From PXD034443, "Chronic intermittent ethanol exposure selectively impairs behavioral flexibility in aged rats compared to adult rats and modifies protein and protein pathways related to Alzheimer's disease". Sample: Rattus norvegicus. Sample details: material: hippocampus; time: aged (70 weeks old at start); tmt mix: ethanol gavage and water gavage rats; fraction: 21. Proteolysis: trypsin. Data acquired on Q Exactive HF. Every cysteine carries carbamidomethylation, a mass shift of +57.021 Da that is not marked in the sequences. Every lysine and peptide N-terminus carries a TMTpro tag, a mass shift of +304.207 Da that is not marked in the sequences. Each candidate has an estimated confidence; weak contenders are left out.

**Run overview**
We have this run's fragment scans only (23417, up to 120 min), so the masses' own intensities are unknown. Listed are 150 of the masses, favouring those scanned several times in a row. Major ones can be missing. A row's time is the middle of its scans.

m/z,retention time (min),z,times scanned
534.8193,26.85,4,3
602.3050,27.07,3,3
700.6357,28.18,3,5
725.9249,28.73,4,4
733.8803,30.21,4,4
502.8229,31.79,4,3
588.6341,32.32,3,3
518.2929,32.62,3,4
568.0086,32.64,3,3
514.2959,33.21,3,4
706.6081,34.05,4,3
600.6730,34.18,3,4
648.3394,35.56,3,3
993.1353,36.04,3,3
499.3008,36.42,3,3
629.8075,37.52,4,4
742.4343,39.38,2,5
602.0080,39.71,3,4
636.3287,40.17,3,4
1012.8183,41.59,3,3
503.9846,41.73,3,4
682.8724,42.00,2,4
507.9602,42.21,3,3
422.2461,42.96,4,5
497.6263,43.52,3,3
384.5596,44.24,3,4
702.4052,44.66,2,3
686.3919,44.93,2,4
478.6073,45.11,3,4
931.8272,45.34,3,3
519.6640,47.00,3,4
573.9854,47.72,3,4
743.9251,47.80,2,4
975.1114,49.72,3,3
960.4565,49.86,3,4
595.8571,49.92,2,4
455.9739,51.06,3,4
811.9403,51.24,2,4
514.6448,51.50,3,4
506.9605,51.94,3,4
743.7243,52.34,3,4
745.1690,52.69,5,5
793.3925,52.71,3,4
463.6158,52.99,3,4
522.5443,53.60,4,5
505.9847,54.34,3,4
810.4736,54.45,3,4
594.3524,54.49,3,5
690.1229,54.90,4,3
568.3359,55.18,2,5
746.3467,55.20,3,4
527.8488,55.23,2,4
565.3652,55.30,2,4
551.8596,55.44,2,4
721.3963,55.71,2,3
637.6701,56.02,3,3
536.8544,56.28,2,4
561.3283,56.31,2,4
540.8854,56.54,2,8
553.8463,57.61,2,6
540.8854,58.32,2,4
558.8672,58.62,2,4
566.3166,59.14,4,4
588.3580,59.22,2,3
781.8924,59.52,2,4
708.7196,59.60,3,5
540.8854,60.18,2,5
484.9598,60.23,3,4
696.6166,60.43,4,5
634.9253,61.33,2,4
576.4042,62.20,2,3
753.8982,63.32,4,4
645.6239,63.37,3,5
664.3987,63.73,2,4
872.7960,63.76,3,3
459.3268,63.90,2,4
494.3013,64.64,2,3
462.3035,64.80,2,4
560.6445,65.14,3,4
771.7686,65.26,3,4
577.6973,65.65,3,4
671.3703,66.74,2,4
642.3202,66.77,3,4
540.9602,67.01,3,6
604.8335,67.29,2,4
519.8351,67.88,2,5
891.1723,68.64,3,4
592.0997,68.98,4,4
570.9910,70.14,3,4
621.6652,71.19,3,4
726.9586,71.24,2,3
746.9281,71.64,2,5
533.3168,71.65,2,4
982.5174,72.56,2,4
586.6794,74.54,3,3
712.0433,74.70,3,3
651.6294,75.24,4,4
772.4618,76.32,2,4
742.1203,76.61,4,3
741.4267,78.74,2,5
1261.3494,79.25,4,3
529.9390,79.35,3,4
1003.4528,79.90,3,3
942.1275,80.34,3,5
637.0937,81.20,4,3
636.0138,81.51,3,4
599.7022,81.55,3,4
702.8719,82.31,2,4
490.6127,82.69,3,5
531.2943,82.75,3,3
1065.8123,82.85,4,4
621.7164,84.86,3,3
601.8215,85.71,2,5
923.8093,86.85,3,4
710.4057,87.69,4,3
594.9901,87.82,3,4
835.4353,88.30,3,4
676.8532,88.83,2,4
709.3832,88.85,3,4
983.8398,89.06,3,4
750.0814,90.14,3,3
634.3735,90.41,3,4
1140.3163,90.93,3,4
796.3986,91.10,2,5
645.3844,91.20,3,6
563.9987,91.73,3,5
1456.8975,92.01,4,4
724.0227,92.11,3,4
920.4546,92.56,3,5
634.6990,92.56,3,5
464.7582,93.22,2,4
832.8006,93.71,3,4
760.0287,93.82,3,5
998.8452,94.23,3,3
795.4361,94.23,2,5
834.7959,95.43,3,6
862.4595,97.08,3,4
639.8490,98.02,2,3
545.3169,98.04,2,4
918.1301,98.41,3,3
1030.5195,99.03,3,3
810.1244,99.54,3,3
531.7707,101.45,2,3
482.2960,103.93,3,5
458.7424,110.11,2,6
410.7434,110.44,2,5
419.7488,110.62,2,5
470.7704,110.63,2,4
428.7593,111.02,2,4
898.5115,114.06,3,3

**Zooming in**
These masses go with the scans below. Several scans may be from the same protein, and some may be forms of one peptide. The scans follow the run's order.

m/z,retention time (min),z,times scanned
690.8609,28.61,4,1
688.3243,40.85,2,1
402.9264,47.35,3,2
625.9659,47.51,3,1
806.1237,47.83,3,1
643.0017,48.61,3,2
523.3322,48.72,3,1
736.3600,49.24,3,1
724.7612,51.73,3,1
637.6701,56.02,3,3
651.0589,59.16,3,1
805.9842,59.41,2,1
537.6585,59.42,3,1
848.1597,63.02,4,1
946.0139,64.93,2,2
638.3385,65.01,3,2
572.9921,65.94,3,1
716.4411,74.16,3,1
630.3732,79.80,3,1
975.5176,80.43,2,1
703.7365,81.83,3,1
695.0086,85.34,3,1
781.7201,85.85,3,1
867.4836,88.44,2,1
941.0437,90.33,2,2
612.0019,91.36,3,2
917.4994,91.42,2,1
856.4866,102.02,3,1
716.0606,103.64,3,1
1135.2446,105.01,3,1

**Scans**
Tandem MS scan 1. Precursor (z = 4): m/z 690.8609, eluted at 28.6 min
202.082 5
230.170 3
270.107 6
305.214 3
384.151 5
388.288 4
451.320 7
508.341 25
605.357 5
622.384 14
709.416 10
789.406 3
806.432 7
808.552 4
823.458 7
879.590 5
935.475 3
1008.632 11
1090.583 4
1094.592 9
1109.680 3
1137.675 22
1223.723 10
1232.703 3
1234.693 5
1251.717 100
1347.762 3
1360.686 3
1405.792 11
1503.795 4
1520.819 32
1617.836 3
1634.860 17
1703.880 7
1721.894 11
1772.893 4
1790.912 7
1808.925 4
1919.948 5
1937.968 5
Peak annotations: 451.320 y1 +K | 508.341 y2 +G | 622.384 y3 +N | 709.416 y4 +S | 823.458 y5 +N | 808.552 b2 +AK | 879.590 b3 +A | 1008.632 b4 +E | 1137.675 b5 +E | 1251.717 b6 +N | 1405.792 b8 +PG | 1520.819 b9 +D | 1634.860 b10 +N | 1721.894 b11 +S | 1808.925 b12 +S | 1937.968 b13 +E | 605.357 y3-NH3 | 806.432 y5-NH3 | 935.475 y6-NH3 | 1234.693 b6-NH3 | 1503.795 b9-NH3 | 1617.836 b10-NH3 | 1703.880 b11-H2O | 1790.912 b12-H2O | 1919.948 b13-H2O | 1109.680 a5 | 1223.723 a6 | 202.082 int(NS) | 270.107 int(PGD) | 384.151 int(NPGD) | 305.214 whole tag
Plausible peptides:
1) AKAEENPGDNSSENSNGK | 0.99
Source protein: Cytoplasmic polyadenylation element binding protein 4 (Cpeb4, A0A0G2K3Y6)

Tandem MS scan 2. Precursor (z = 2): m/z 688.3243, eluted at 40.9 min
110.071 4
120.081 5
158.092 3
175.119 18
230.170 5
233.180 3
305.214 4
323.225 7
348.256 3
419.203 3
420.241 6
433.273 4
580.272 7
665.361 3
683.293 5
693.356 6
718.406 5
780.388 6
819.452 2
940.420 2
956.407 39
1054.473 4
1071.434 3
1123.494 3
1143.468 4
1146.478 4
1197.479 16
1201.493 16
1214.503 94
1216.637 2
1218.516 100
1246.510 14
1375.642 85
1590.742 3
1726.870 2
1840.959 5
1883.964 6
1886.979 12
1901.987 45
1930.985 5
Peak annotations: 175.119 y1 +R | 683.293 y5 | 956.407 y7 +CI | 420.241 b1 +D | 580.272 b2 +C | 693.356 b3 +I | 780.388 b4 +S | 940.420 b5 +C | 158.092 y1-NH3 | 419.203 y3-NH3 | 665.361 a3 | 1375.642 prec | 120.081 immonium F | 305.214 whole tag
Plausible peptides:
1) DCISCNFR | 0.99
Source protein: Inactive dipeptidyl peptidase 10 (Dpp10, Q6Q629)

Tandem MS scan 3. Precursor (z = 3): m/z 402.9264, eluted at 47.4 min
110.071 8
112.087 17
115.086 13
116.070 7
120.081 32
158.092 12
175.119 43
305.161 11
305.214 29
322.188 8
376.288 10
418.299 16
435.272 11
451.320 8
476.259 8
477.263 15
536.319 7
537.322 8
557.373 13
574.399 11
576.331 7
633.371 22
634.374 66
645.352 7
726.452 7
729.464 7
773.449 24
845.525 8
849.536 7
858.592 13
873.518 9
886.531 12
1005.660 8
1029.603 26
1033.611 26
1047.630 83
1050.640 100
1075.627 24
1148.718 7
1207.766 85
Peak annotations: 175.119 y1 +R | 322.188 y2 +F | 435.272 y3 +L | 536.319 y4 +T | 633.371 y5 +P | 418.299 b1 +L | 574.399 b2 +R | 158.092 y1-NH3 | 305.161 y2-NH3 | 557.373 b2-NH3 | 112.087 immonium R-NH3 | 120.081 immonium F | 305.214 whole tag
Plausible peptides:
1) LRPTLFR | 0.99
Source protein: Nondiscriminating glutamyl-tRNA synthetase EARS2, mitochondrial (Ears2, M0RAI4)

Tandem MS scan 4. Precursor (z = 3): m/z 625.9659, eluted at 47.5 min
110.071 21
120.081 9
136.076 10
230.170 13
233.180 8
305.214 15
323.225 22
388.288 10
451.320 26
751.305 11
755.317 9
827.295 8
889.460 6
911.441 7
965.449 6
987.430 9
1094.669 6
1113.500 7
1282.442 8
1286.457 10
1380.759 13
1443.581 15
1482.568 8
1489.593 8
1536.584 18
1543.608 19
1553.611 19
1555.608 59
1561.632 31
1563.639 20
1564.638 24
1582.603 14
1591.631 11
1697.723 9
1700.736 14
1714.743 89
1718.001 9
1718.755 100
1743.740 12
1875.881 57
Peak annotations: 451.320 y1 +K | 889.460 y4 +CMF | 1113.500 y6 +SD[Cation:Na] | 987.430 b6 | 1875.881 prec | 120.081 immonium F | 305.214 whole tag
Plausible peptides:
1) SNQESDCMFK with a sodium ion in place of a proton (+21.982 Da) (unlocalised) | 0.40
Source protein: Glycerol-3-phosphate phosphatase (Pgp, D3ZDK7), if the peptide is right

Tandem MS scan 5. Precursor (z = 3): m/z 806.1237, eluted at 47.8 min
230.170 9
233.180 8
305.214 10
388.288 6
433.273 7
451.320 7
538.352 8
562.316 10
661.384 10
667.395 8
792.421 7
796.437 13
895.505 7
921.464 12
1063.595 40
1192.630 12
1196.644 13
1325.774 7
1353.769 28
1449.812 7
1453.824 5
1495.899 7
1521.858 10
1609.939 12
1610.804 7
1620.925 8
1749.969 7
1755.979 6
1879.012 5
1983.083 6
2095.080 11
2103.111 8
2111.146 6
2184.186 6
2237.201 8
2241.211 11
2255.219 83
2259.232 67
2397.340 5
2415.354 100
Peak annotations: 451.320 y1 +K | 538.352 y2 +S | 667.395 y3 +E | 796.437 y4 +E | 895.505 y5 +V | 1063.595 y7 +PA | 1495.899 y8 +K | 1755.979 y10 +ME | 433.273 b1 +Q | 562.316 b2 +E | 661.384 b3 +V | 792.421 b4 +M | 921.464 b5 +E | 1353.769 b6 +K | 1521.858 b8 +PA | 1620.925 b9 +V | 1749.969 b10 +E | 1879.012 b11 +E | 1325.774 a6 | 305.214 whole tag
Plausible peptides:
1) QEVMEKPAVEESK | 0.99
Source protein: Voltage-dependent L-type calcium channel subunit alpha-1C (Cacna1c, P22002)

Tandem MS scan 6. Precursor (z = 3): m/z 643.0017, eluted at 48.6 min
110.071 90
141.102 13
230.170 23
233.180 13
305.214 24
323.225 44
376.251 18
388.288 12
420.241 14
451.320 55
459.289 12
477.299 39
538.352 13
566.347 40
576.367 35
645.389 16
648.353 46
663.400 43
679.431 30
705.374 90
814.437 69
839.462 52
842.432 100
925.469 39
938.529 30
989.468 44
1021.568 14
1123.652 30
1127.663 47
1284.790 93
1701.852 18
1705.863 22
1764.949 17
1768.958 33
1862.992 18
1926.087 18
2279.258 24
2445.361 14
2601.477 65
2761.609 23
Peak annotations: 451.320 y1 +K | 566.347 y2 +D | 679.431 y3 +L | 839.462 y4 +C | 938.529 y5 +V | 420.241 b1 +D | 648.353 b3 +ID | 705.374 b4 +G | 842.432 b5 +H | 989.468 b6 +M[Oxidation] | 1021.568 y6-CH4SO | 925.469 b6-CH4SO | 814.437 a5 | 110.071 immonium H | 305.214 whole tag
Plausible peptides:
1) DIDGHM[Oxidation]VCLDK | 0.99
Source protein: Phospholipid hydroperoxide glutathione peroxidase (Gpx4, P36970)

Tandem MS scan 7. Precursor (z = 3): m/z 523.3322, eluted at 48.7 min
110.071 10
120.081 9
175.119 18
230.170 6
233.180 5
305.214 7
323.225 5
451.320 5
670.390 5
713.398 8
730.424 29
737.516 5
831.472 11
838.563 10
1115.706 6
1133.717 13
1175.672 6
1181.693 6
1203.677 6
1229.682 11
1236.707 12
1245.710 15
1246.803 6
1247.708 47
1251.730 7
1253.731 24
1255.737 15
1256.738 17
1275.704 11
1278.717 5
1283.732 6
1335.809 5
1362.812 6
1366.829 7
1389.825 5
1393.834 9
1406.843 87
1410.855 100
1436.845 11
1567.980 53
Peak annotations: 175.119 y1 +R | 730.424 y6 | 831.472 y7 +T | 737.516 b1 +K | 838.563 b2 +T | 1133.717 b5 +PPT | 1246.803 b6 +L | 713.398 y6-NH3 | 1115.706 b5-H2O | 1567.980 prec | 120.081 immonium F | 305.214 whole tag
Plausible peptides:
1) KTPPTLFR | 0.99
Source protein: Phospholipid-transporting ATPase (Atp8a2, A0A8I5ZQP3)

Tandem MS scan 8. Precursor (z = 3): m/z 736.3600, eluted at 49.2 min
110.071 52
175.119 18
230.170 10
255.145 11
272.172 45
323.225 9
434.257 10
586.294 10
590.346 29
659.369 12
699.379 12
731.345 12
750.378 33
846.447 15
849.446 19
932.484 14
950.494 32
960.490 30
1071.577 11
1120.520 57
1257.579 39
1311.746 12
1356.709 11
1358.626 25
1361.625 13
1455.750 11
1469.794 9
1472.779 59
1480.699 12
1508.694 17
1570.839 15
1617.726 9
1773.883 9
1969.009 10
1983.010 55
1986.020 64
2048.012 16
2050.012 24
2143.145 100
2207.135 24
Peak annotations: 175.119 y1 +R | 272.172 y2 +P | 586.294 y5 +QGE | 699.379 y6 +L | 846.447 y7 +F | 960.490 y8 +N | 1120.520 y9 +C | 1257.579 y10 +H | 1358.626 y11 +T | 1617.726 y13 +CV | 434.257 b1 +E | 590.346 b3 +GV | 750.378 b4 +C | 849.446 b5 +V | 950.494 b6 +T | 1361.625 b9 +HCN | 1508.694 b10 +F | 255.145 y2-NH3 | 932.484 b6-H2O | 1480.699 a10 | 110.071 immonium H
Plausible peptides:
1) EGVCVTHCNFLQGEPR | 0.99
Source protein: Receptor tyrosine-protein kinase erbB-3 (Erbb3, Q62799)
Likely also present: AM[Oxidation]DTLGVEYGDKER, 3+, precursor 736.72. Ions: 1071.577 y6 | 1356.709 y9 | 1469.794 y10 | 1570.839 y11

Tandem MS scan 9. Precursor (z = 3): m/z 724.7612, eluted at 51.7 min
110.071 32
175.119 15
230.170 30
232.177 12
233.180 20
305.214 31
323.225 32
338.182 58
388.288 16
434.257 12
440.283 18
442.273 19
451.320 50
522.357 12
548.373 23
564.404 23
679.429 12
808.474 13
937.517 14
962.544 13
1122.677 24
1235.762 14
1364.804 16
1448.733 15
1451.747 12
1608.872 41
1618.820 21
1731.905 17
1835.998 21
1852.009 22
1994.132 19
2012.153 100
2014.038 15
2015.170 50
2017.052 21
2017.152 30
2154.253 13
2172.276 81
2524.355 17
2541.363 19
Peak annotations: 451.320 y1 +K | 564.404 y2 +L | 679.429 y3 +D | 808.474 y4 +E | 937.517 y5 +E | 434.257 b1 +E | 1122.677 b4 +KQQ | 1235.762 b5 +L | 1364.804 b6 +E | 1608.872 b8 +ED | 2172.276 prec | 305.214 whole tag
Plausible peptides:
1) EKQQLEEDLK | 0.99
Source protein: Voltage-dependent L-type calcium channel subunit alpha-1C (Cacna1c, P22002) (or a close relative)

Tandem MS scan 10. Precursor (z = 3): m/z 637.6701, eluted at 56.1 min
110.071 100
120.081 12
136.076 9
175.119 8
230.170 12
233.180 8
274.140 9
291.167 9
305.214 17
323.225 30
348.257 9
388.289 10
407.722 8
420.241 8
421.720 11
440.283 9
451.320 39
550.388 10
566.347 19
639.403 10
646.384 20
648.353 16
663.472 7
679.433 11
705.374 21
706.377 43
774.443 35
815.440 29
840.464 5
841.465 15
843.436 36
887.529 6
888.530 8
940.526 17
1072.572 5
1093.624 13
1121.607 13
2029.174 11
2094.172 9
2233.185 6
Against scan 6, the neutral mass is about 15.99 Da lighter. Recurring here: that scan's b1, b3, b4, y1, y2 and y3.
Peak annotations: 451.320 y1 +K | 566.347 y2 +D | 679.433 y3 +L | 420.241 b1 +D | 648.353 b3 +ID | 705.374 b4 +G | 421.720 b5²⁺ +H | 110.071 immonium H | 305.214 whole tag
Plausible peptides:
1) DIDGHMVCLDK | 0.99
Source protein: Phospholipid hydroperoxide glutathione peroxidase (Gpx4, P36970)

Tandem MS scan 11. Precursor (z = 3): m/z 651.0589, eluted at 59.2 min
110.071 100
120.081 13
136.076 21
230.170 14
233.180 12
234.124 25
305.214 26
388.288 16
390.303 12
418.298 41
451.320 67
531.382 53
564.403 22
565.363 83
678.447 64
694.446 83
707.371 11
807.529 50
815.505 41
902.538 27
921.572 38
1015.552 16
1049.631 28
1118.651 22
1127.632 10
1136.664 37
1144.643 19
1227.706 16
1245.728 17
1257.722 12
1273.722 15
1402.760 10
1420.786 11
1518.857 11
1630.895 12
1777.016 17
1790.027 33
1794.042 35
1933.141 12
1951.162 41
Peak annotations: 451.320 y1 +K | 565.363 y2 +N | 678.447 y3 +L | 815.505 y4 +H | 902.538 y5 +S | 1144.643 y7 +NQ | 1257.722 y8 +L | 1420.786 y9 +Y | 418.298 b1 +I | 531.382 b2 +I | 694.446 b3 +Y | 807.529 b4 +L | 921.572 b5 +N | 1049.631 b6 +Q | 1136.664 b7 +S | 1273.722 b8 +H | 1118.651 b7-H2O | 390.303 a1 | 1245.728 a8 | 1951.162 prec | 110.071 immonium H | 136.076 immonium Y | 305.214 whole tag
Plausible peptides:
1) IIYLNQSHLNK | 0.99
Source protein: Phospholipid-transporting ATPase (Atp8a2, A0A8I5ZQP3)

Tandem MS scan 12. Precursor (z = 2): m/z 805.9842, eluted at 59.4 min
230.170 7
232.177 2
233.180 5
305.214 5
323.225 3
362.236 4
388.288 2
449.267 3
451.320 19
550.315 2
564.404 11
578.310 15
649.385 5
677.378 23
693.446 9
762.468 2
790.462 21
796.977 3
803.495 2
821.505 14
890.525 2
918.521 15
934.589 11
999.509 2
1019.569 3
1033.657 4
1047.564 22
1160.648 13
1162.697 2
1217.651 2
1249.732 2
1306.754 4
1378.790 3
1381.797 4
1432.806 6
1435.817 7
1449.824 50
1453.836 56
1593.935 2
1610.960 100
Peak annotations: 451.320 y1 +K | 564.404 y2 +I | 693.446 y3 +E | 821.505 y4 +Q | 934.589 y5 +I | 1033.657 y6 +V | 1162.697 y7 +E | 1249.732 y8 +S | 362.236 b1 +G | 449.267 b2 +S | 578.310 b3 +E | 677.378 b4 +V | 790.462 b5 +I | 918.521 b6 +Q | 1047.564 b7 +E | 1160.648 b8 +I | 803.495 y4-H2O | 550.315 a3 | 649.385 a4 | 762.468 a5 | 890.525 a6 | 1019.569 a7 | 796.977 prec-H2O²⁺ | 1610.960 prec | 305.214 whole tag
Plausible peptides:
1) GSEVIQEIK | 0.99
Source protein: Ro60, Y RNA binding protein (Ro60, A0ABK0LK12)

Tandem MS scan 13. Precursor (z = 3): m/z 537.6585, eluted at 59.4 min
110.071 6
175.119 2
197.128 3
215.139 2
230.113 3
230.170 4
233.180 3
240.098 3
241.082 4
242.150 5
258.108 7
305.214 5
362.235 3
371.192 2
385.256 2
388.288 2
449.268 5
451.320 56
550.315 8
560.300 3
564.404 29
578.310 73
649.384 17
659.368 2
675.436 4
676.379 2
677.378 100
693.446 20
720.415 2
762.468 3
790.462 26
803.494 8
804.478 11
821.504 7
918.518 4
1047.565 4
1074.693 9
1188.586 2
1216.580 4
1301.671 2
The same neutral mass as scan 12, at another charge and at about the same time. Recurring here: scan 12's b4, b5, b6, b7, y1, y2, y3 and y4.
Peak annotations: 451.320 y1 +K | 564.404 y2 +I | 693.446 y3 +E | 821.504 y4 +Q | 362.235 b1 +G | 449.268 b2 +S | 578.310 b3 +E | 677.378 b4 +V | 790.462 b5 +I | 918.518 b6 +Q | 1047.565 b7 +E | 675.436 y3-H2O | 803.494 y4-H2O | 804.478 y4-NH3 | 560.300 b3-H2O | 659.368 b4-H2O | 550.315 a3 | 649.384 a4 | 762.468 a5 | 230.113 int(QE-CO) | 240.098 int(QE-H2O) | 242.150 int(IQ) | 258.108 int(QE) | 371.192 int(IQE) | 305.214 whole tag
Plausible peptides:
1) GSEVIQEIK | 0.99
Source protein: Ro60, Y RNA binding protein (Ro60, A0ABK0LK12)

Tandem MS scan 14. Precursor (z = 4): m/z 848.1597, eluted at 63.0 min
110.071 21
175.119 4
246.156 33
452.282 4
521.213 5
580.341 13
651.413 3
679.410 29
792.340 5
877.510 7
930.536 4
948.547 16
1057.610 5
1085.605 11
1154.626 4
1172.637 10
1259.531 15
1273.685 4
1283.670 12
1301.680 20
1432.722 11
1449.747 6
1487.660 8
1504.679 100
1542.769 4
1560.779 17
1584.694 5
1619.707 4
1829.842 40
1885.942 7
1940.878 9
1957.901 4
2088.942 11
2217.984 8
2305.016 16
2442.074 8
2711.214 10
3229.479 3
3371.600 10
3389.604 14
Peak annotations: 175.119 y1 +R | 246.156 y2 +A | 521.213 y4 +CD | 792.340 y6 +RD | 1504.679 y14 | 1619.707 y15 +D | 1829.842 y17 +PL | 1957.901 y18 +Q | 2088.942 y19 +M | 2217.984 y20 +E | 2305.016 y21 +S | 2442.074 y22 +H | 2711.214 y25 +PTA | 452.282 b1 +F | 580.341 b2 +Q | 679.410 b3 +V | 877.510 b5 +PT | 948.547 b6 +A | 1085.605 b7 +H | 1172.637 b8 +S | 1301.680 b9 +E | 1432.722 b10 +M | 1560.779 b11 +Q | 1885.942 b14 +PLD | 1487.660 y14-NH3 | 1940.878 y18-NH3 | 930.536 b6-H2O | 1154.626 b8-H2O | 1283.670 b9-H2O | 1542.769 b11-H2O | 651.413 a3 | 1057.610 a7 | 1273.685 a9 | 3389.604 prec | 110.071 immonium H
Plausible peptides:
1) FQVPTAHSEMQPLDPAAASISDRDCDAR | 0.99
Source protein: Family with sequence similarity 219, member A (Fam219a, D4AAI7)

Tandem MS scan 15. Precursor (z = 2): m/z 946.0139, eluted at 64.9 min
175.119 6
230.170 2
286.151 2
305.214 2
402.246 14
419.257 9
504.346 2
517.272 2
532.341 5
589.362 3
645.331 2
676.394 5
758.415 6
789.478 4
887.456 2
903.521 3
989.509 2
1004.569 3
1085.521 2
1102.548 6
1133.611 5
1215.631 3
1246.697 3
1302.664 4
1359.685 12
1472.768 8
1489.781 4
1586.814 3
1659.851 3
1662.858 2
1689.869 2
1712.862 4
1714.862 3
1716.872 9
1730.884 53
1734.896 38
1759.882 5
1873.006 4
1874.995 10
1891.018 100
Peak annotations: 175.119 y1 +R | 402.246 y3 +VQ | 517.272 y4 +D | 645.331 y5 +Q | 758.415 y6 +L | 887.456 y7 +E | 1102.548 y9 +NT | 1215.631 y10 +I | 1302.664 y11 +S | 1359.685 y12 +G | 1472.768 y13 +L | 419.257 b1 +N | 532.341 b2 +L | 589.362 b3 +G | 676.394 b4 +S | 789.478 b5 +I | 903.521 b6 +N | 1004.569 b7 +T | 1133.611 b8 +E | 1246.697 b9 +L | 1489.781 b11 +QD | 286.151 y2-NH3 | 1085.521 y9-NH3 | 504.346 a2 | 1891.018 prec | 305.214 whole tag
Plausible peptides:
1) NLGSINTELQDVQR | 0.99
Source protein: Vesicle-trafficking protein SEC22b (Sec22b, Q4KM74)

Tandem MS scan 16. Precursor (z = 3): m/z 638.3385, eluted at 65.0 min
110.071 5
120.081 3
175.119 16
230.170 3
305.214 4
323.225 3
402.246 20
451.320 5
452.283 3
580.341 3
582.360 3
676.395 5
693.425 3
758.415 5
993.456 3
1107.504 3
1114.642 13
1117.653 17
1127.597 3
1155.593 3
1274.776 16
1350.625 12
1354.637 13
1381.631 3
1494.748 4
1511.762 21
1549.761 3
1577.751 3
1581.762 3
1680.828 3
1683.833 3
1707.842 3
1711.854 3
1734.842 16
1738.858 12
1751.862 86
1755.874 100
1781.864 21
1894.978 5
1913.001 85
Peak annotations: 175.119 y1 +R | 402.246 y3 +VQ | 758.415 y6 +LQD | 1494.748 y13 | 676.395 b4 | 1155.593 b8 | 1511.762 b11 +LQD | 993.456 y8-NH3 | 1107.504 y9-NH3 | 1127.597 a8 | 1913.001 prec | 305.214 whole tag
Plausible peptides:
1) NLGSINTELQDVQR with a sodium ion in place of a proton (+21.982 Da) (unlocalised) | 0.40
Source protein: Vesicle-trafficking protein SEC22b (Sec22b, Q4KM74), if the peptide is right

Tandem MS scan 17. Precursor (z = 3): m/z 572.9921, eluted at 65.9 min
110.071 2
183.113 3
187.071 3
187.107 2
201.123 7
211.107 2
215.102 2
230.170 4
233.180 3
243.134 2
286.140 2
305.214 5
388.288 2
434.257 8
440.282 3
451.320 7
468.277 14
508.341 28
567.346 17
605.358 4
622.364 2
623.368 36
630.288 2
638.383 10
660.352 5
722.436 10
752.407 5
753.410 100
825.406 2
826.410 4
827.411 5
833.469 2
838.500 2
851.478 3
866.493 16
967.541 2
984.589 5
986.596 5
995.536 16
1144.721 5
Peak annotations: 451.320 y1 +K | 508.341 y2 +G | 623.368 y3 +D | 722.436 y4 +V | 851.478 y5 +E | 468.277 b1 +Y | 567.346 b2 +V | 638.383 b3 +A | 753.410 b4 +D | 866.493 b5 +I | 995.536 b6 +E | 605.358 y3-H2O | 833.469 y5-H2O | 440.282 a1 | 838.500 a5 | 967.541 a6 | 187.071 int(AD) | 187.107 int(VD-CO) | 215.102 int(VD) | 243.134 int(IE) | 286.140 int(VAD) | 305.214 whole tag
Plausible peptides:
1) YVADIEVDGK | 0.99
Source protein: Transforming protein RhoA (Rhoa, P61589) (or a close relative)

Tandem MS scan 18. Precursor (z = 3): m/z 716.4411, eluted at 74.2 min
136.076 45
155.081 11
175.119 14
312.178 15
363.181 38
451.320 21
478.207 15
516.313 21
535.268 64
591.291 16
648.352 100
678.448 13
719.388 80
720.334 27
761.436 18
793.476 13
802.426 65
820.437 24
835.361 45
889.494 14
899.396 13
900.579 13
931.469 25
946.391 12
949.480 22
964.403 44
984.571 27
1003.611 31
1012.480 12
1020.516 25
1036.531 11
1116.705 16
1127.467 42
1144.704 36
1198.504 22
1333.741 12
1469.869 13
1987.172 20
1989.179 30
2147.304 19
Peak annotations: 451.320 y1 +K | 678.448 y3 +NL | 793.476 y4 +D | 1003.611 y6 +PL | 1116.705 y7 +L | 900.579 b2 +KY | 516.313 b3²⁺ +M | 1144.704 b4 +L | 1469.869 b7 +PLD | 2147.304 prec | 136.076 immonium Y
Plausible peptides:
1) KYMLPLDNLK | 0.99
Source protein: Dynamin-3 (Dnm3, Q08877) (or a close relative)

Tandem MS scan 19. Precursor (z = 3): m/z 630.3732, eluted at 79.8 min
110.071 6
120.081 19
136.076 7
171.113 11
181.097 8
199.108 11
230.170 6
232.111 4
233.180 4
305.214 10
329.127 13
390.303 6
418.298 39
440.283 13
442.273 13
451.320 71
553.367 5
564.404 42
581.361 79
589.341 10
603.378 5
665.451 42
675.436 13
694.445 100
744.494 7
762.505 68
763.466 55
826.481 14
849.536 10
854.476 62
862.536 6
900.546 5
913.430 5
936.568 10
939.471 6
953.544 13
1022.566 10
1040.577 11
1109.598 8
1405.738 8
Peak annotations: 451.320 y1 +K | 564.404 y2 +I | 665.451 y3 +T | 762.505 y4 +P | 849.536 y5 +S | 936.568 y6 +S | 418.298 b1 +L | 581.361 b2 +Y | 694.445 b3 +L | 854.476 b4 +C | 953.544 b5 +V | 1040.577 b6 +S | 744.494 y4-H2O | 1022.566 b6-H2O | 1109.598 b7-H2O | 390.303 a1 | 553.367 a2 | 826.481 a4 | 171.113 int(PT-CO) | 181.097 int(PT-H2O) | 199.108 int(PT) | 136.076 immonium Y | 305.214 whole tag
Plausible peptides:
1) LYLCVSSPTIK | 0.99
Source protein: Cytoplasmic polyadenylation element binding protein 4 (Cpeb4, A0A0G2K3Y6)

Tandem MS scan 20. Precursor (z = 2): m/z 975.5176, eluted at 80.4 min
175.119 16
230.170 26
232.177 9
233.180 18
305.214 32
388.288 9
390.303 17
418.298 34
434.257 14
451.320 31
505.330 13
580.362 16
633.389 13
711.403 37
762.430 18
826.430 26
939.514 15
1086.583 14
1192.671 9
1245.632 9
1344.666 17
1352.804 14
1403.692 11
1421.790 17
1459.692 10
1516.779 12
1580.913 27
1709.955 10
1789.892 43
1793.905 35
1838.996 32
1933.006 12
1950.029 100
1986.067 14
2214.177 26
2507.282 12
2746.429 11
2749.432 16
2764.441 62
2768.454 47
Peak annotations: 175.119 y1 +R | 1403.692 y13 | 1516.779 y14 +L | 434.257 b1 +E | 1245.632 b9-NH3 | 1950.029 prec | 305.214 whole tag
Plausible peptides:
1) ELGINNMGELVSVDR | 0.60
Source protein: Leucine-rich repeat neuronal protein 1 (Lrrn1, Q32Q07), if the peptide is right

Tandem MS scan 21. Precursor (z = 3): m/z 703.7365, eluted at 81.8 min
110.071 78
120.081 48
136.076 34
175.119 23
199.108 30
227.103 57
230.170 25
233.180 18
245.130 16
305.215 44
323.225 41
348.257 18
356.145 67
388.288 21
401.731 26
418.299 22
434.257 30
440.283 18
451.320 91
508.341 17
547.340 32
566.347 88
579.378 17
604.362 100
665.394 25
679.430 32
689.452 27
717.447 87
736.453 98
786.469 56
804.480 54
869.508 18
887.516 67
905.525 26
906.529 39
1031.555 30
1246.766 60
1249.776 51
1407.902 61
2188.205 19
Peak annotations: 451.320 y1 +K | 566.347 y2 +D | 679.430 y3 +L | 736.453 y4 +G | 434.257 b1 +E | 547.340 b2 +L | 604.362 b3 +G | 717.447 b4 +I | 804.480 b5 +S | 905.525 b6 +T | 786.469 b5-H2O | 887.516 b6-H2O | 689.452 a4 | 199.108 int(TP) | 227.103 int(PE) | 356.145 int(PEE) | 305.215 whole tag
Plausible peptides:
1) ELGISTPEELGLDK | 0.99
Source protein: Cytochrome c oxidase subunit 5A, mitochondrial (Cox5a, P11240)

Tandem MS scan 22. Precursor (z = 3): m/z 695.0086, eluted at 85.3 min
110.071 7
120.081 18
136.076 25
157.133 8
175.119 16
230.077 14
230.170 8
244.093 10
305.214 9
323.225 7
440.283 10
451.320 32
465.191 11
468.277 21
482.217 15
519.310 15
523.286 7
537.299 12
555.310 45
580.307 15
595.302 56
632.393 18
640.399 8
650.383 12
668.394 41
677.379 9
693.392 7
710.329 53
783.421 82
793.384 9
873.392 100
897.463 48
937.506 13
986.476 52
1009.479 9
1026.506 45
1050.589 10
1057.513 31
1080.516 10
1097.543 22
Peak annotations: 175.119 y1 +R | 482.217 y3 +CF | 595.302 y4 +I | 710.329 y5 +D | 873.392 y6 +Y | 986.476 y7 +L | 1057.513 y8 +A | 468.277 b1 +Y | 555.310 b2 +S | 668.394 b3 +I | 783.421 b4 +D | 897.463 b5 +N | 1026.506 b6 +E | 1097.543 b7 +A | 465.191 y3-NH3 | 537.299 b2-H2O | 650.383 b3-H2O | 1009.479 b6-NH3 | 1080.516 b7-NH3 | 440.283 a1 | 640.399 a3 | 230.077 int(DN) | 244.093 int(NE) | 120.081 immonium F | 136.076 immonium Y | 305.214 whole tag
Plausible peptides:
1) YSIDNEALYDICFR | 0.99
Source protein: Tubulin beta-2A chain (Tubb2a, P85108)

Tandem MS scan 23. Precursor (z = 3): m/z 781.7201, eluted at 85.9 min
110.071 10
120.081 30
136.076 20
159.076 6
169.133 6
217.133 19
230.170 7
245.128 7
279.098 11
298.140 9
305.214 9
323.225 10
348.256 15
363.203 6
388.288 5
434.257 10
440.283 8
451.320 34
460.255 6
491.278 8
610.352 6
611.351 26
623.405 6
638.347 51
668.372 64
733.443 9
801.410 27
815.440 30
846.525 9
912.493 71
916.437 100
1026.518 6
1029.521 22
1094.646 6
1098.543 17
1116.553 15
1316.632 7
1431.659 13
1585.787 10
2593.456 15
Peak annotations: 451.320 y1 +K | 611.351 y2 +C | 668.372 y3 +G | 815.440 y4 +F | 912.493 y5 +P | 434.257 b1 +E | 491.278 b2 +G | 638.347 b3 +F | 801.410 b4 +Y | 916.437 b5 +D | 1029.521 b6 +L | 1116.553 b7 +S | 1316.632 b9 +AE | 1431.659 b10 +D | 1098.543 b7-H2O | 610.352 a3 | 159.076 int(SA) | 217.133 int(PF-CO) | 245.128 int(PF) | 279.098 int(YD) | 120.081 immonium F | 136.076 immonium Y | 305.214 whole tag
Plausible peptides:
1) EGFYDLSAEDPFGCK | 0.99
Source protein: Laminin subunit beta-1 (Lamb1, A0A8I5ZQ25)

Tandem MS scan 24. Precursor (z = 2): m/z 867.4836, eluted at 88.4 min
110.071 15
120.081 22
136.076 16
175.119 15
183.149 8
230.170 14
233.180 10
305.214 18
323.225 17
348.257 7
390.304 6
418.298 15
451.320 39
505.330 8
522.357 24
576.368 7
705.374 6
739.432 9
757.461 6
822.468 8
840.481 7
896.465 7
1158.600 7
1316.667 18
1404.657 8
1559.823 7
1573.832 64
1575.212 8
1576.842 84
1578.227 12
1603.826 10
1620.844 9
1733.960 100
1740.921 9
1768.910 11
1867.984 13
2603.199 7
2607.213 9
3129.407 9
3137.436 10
Peak annotations: 175.119 y1 +R | 896.465 y8 | 1158.600 y10 +YV | 1316.667 y12 +SA | 418.298 b1 +L | 505.330 b2 +S | 576.368 b3 +A | 739.432 b4 +Y | 390.304 a1 | 1733.960 prec | 136.076 immonium Y | 305.214 whole tag
Plausible peptides:
1) LSAYVSYGGLLMR | 0.99
Source protein: DNA-directed RNA polymerases I, II, and III subunit RPABC3 (Polr2h, A6JS83)

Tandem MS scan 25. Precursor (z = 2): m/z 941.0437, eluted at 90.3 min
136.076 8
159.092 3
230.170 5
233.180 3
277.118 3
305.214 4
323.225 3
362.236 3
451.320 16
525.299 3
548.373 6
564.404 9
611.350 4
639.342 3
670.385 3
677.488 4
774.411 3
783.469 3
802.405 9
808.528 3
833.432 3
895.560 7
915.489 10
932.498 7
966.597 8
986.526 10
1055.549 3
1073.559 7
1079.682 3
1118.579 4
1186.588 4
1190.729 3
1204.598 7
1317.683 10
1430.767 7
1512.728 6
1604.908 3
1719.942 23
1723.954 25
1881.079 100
Peak annotations: 451.320 y1 +K | 564.404 y2 +L | 677.488 y3 +I | 808.528 y4 +M | 895.560 y5 +S | 966.597 y6 +A | 1079.682 y7 +I | 362.236 b1 +G | 525.299 b2 +Y | 639.342 b4 +GG | 802.405 b5 +Y | 915.489 b6 +I | 986.526 b7 +A | 1073.559 b8 +S | 1204.598 b9 +M | 1317.683 b10 +I | 1430.767 b11 +L | 670.385 y10-NH3²⁺ | 1055.549 b8-H2O | 1186.588 b9-H2O | 611.350 a4 | 774.411 a5 | 1881.079 prec | 136.076 immonium Y | 305.214 whole tag
Plausible peptides:
1) GYGGYIASMILK | 0.99
Source protein: Inactive dipeptidyl peptidase 10 (Dpp10, Q6Q629)

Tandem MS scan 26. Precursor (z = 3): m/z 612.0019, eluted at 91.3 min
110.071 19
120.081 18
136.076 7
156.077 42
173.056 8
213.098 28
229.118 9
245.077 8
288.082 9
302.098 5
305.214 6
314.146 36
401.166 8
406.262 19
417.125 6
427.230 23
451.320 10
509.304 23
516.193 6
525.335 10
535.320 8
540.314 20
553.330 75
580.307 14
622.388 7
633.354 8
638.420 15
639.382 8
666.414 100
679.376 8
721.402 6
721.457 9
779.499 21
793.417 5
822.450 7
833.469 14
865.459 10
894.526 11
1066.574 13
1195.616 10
Peak annotations: 156.077 y1 +H | 213.098 y2 +G | 314.146 y3 +T | 427.230 y4 +I | 540.314 y5 +I | 639.382 y6 +V | 406.262 b1 +T | 553.330 b2 +F | 666.414 b3 +L | 779.499 b4 +L | 894.526 b5 +D | 1066.574 b7 +GD | 1195.616 b8 +E | 535.320 b2-H2O | 525.335 a2 | 638.420 a3 | 173.056 int(DG) | 229.118 int(LD) | 245.077 int(DE) | 288.082 int(DGD) | 302.098 int(GDE) | 401.166 int(LDGD) | 417.125 int(DGDE) | 110.071 immonium H | 120.081 immonium F | 305.214 whole tag
Plausible peptides:
1) TFLLDGDEVIITGH | 0.99
Source protein: Fumarylacetoacetase (Fah, P25093)

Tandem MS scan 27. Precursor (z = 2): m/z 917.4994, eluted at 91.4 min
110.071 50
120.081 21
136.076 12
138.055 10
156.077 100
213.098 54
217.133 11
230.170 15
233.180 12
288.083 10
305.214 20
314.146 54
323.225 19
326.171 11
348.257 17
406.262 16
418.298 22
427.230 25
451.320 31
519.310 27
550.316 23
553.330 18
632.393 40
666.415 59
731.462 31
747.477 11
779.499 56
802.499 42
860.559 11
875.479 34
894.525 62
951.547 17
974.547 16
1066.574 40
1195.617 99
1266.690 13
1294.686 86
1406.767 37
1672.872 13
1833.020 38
The same neutral mass as scan 26, at another charge and at about the same time. The peaks in common include scan 26's b4, b5, b7, b8, y1, y2, y3 and y4.
Peak annotations: 156.077 y1 +H | 213.098 y2 +G | 314.146 y3 +T | 427.230 y4 +I | 406.262 b1 +T | 553.330 b2 +F | 666.415 b3 +L | 779.499 b4 +L | 894.525 b5 +D | 951.547 b6 +G | 1066.574 b7 +D | 1195.617 b8 +E | 1294.686 b9 +V | 1266.690 a9 | 288.083 int(DGD) | 110.071 immonium H | 120.081 immonium F | 305.214 whole tag
Plausible peptides:
1) TFLLDGDEVIITGH | 0.99
Source protein: Fumarylacetoacetase (Fah, P25093)

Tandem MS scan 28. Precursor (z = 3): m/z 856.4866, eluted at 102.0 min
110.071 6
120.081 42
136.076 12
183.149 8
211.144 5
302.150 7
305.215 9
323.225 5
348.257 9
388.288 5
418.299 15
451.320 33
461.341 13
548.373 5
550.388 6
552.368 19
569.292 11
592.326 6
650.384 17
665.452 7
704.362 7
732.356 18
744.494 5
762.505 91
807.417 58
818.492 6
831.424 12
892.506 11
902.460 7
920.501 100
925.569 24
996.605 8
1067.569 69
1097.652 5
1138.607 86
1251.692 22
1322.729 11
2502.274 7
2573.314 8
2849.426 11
Peak annotations: 451.320 y1 +K | 552.368 y2 +T | 665.452 y3 +L | 762.505 y4 +P | 925.569 y5 +Y | 996.605 y6 +A | 1097.652 y7 +T | 592.326 b3 +DTA | 807.417 b6 +TGG | 920.501 b7 +I | 1067.569 b8 +F | 1138.607 b9 +A | 1251.692 b10 +I | 1322.729 b11 +A | 744.494 y4-H2O | 892.506 a7 | 183.149 int(PL-CO) | 211.144 int(PL) | 120.081 immonium F | 136.076 immonium Y | 305.215 whole tag
Plausible peptides:
1) DTATGGIFAIAFTAYPLTK as its M+1 isotope | 0.99
Source protein: CUB and Sushi multiple domains 2 (Csmd2, A0ABK0LJ80)

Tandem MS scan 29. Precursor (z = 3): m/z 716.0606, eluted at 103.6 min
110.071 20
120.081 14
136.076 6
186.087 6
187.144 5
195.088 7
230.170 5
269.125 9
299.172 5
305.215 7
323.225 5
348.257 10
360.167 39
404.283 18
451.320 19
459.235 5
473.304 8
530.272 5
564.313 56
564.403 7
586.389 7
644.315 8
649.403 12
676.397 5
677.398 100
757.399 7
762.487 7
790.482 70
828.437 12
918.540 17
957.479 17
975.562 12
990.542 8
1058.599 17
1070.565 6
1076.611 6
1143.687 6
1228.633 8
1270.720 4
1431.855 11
Peak annotations: 360.167 y3 +HGF | 459.235 y4 +V | 530.272 y5 +A | 644.315 y6 +N | 757.399 y7 +L | 828.437 y8 +A | 957.479 y9 +E | 1070.565 y10 +I | 1228.633 y12 +GT | 404.283 b1 +V | 564.313 b2 +C | 677.398 b3 +L | 790.482 b4 +I | 918.540 b5 +Q | 975.562 b6 +G | 1076.611 b7 +T | 1058.599 b7-H2O | 649.403 a3 | 762.487 a4 | 186.087 int(QG) | 195.088 int(HG) | 299.172 int(IQG) | 110.071 immonium H | 120.081 immonium F | 305.215 whole tag
Plausible peptides:
1) VCLIQGTIEALNAVHGF | 0.99
Source protein: RNA-binding protein Nova-1 (Nova1, Q80WA4)

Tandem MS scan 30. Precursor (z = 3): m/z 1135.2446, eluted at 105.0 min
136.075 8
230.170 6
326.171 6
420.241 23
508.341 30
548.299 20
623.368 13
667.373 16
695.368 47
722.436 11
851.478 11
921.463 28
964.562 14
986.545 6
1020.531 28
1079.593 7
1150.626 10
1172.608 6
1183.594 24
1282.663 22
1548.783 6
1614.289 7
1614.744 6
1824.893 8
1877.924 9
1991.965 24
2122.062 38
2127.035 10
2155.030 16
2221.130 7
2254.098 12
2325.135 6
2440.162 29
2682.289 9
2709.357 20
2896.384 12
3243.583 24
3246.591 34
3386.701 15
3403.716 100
Compared with scan 17, the neutral mass is about 1686.76 Da heavier. The peaks in common include that scan's y2, y3, y4 and y5. Moved by the same mass: scan 17's b1 to 2155.030 (b15 here), b2 to 2254.098 (b16 here), b3 to 2325.135 (b17 here), b4 to 2440.162 (b18 here), b6 to 2682.289 (b20 here).
Peak annotations: 508.341 y2 +GK | 623.368 y3 +D | 722.436 y4 +V | 851.478 y5 +E | 964.562 y6 +I | 1079.593 y7 +D | 1150.626 y8 +A | 1824.893 y13 | 2122.062 y16 +PTV | 2221.130 y17 +V | 2709.357 y21 | 420.241 b1 +D | 548.299 b2 +Q | 695.368 b3 +F | 921.463 b5 +PE | 1020.531 b6 +V | 1183.594 b7 +Y | 1282.663 b8 +V | 1877.924 b13 | 1991.965 b14 +N | 2155.030 b15 +Y | 2254.098 b16 +V | 2325.135 b17 +A | 2440.162 b18 +D | 2682.289 b20 +IE | 2896.384 b22 +VD | 667.373 a3 | 2127.035 a15 | 3403.716 prec | 326.171 int(PEV) | 136.075 immonium Y
Plausible peptides:
1) DQFPEVYVPTVFENYVADIEVDGK and a sodium ion in place of a proton (+21.982 Da), position not fixed by the fragments | 0.90
Source protein: Transforming protein RhoA (Rhoa, P61589)

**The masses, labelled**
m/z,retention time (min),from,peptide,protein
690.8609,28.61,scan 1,AKAEENPGDNSSENSNGK,Cpeb4
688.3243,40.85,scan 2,DCISCNFR,Dpp10
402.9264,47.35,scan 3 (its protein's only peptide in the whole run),LRPTLFR,Ears2 (rests on one peptide)
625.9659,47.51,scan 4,SNQESDCMFK with a sodium ion in place of a proton (+21.982 Da); the site is not settled (only a guess),"Pgp, if the peptide is right"
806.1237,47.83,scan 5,QEVMEKPAVEESK,Cacna1c
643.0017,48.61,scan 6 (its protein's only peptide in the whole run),DIDGHM[Oxidation]VCLDK,Gpx4 (rests on one peptide)
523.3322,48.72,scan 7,KTPPTLFR,Atp8a2
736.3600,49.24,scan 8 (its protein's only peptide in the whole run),EGVCVTHCNFLQGEPR,Erbb3 (rests on one peptide)
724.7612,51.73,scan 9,EKQQLEEDLK,Cacna1c (or a close relative)
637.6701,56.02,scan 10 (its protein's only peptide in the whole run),DIDGHMVCLDK,Gpx4 (rests on one peptide)
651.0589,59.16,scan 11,IIYLNQSHLNK,Atp8a2
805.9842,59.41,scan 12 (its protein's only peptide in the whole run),GSEVIQEIK,Ro60 (rests on one peptide)
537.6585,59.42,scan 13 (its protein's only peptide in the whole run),GSEVIQEIK,Ro60 (rests on one peptide)
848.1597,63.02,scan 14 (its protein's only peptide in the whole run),FQVPTAHSEMQPLDPAAASISDRDCDAR,Fam219a (rests on one peptide)
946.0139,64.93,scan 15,NLGSINTELQDVQR,Sec22b
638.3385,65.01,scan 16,"NLGSINTELQDVQR plus a sodium ion in place of a proton (+21.982 Da), site not determined (only a guess)","Sec22b, if the peptide is right"
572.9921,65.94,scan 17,YVADIEVDGK,Rhoa (or a close relative)
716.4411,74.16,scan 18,KYMLPLDNLK,Dnm3 (or a close relative)
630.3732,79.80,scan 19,LYLCVSSPTIK,Cpeb4
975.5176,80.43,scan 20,ELGINNMGELVSVDR (uncertain),"Lrrn1, if the peptide is right"
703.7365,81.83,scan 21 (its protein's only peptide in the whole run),ELGISTPEELGLDK,Cox5a (rests on one peptide)
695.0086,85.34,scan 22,YSIDNEALYDICFR,Tubb2a
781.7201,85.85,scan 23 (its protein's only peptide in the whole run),EGFYDLSAEDPFGCK,Lamb1 (rests on one peptide)
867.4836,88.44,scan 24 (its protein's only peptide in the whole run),LSAYVSYGGLLMR,Polr2h (rests on one peptide)
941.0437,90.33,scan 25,GYGGYIASMILK,Dpp10
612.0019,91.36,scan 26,TFLLDGDEVIITGH,Fah
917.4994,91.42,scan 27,TFLLDGDEVIITGH,Fah
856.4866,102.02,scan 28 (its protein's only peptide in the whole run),DTATGGIFAIAFTAYPLTK as its M+1 isotope,Csmd2 (rests on one peptide)
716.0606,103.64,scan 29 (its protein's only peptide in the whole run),VCLIQGTIEALNAVHGF,Nova1 (rests on one peptide)
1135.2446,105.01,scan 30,"DQFPEVYVPTVFENYVADIEVDGK plus a sodium ion in place of a proton (+21.982 Da), site not determined",Rhoa

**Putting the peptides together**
- Scans 1 and 19: 2 peptides of Cytoplasmic polyadenylation element binding protein 4 (Cpeb4, A0A0G2K3Y6). These scans cover residues 113-130 and 542-552 of its 729 residues.
- Scans 2 and 25: 2 peptides of Inactive dipeptidyl peptidase 10 (Dpp10, Q6Q629). These scans cover residues 464-471 and 651-662 of its 796 residues.
- Scans 5 and 9: 2 peptides of Voltage-dependent L-type calcium channel subunit alpha-1C (Cacna1c, P22002). These scans cover residues 456-465 and 818-830 of its 2169 residues. 1 of the peptides could also come from a close relative.
- Scans 7 and 11: 2 peptides of Phospholipid-transporting ATPase (Atp8a2, A0A8I5ZQP3). These scans cover residues 57-67 and 1140-1147 of its 1188 residues.
- Scans 17 and 30: 2 peptides of Transforming protein RhoA (Rhoa, P61589). These scans cover residues 28-51 of its 193 residues. 1 of the peptides could also come from a close relative.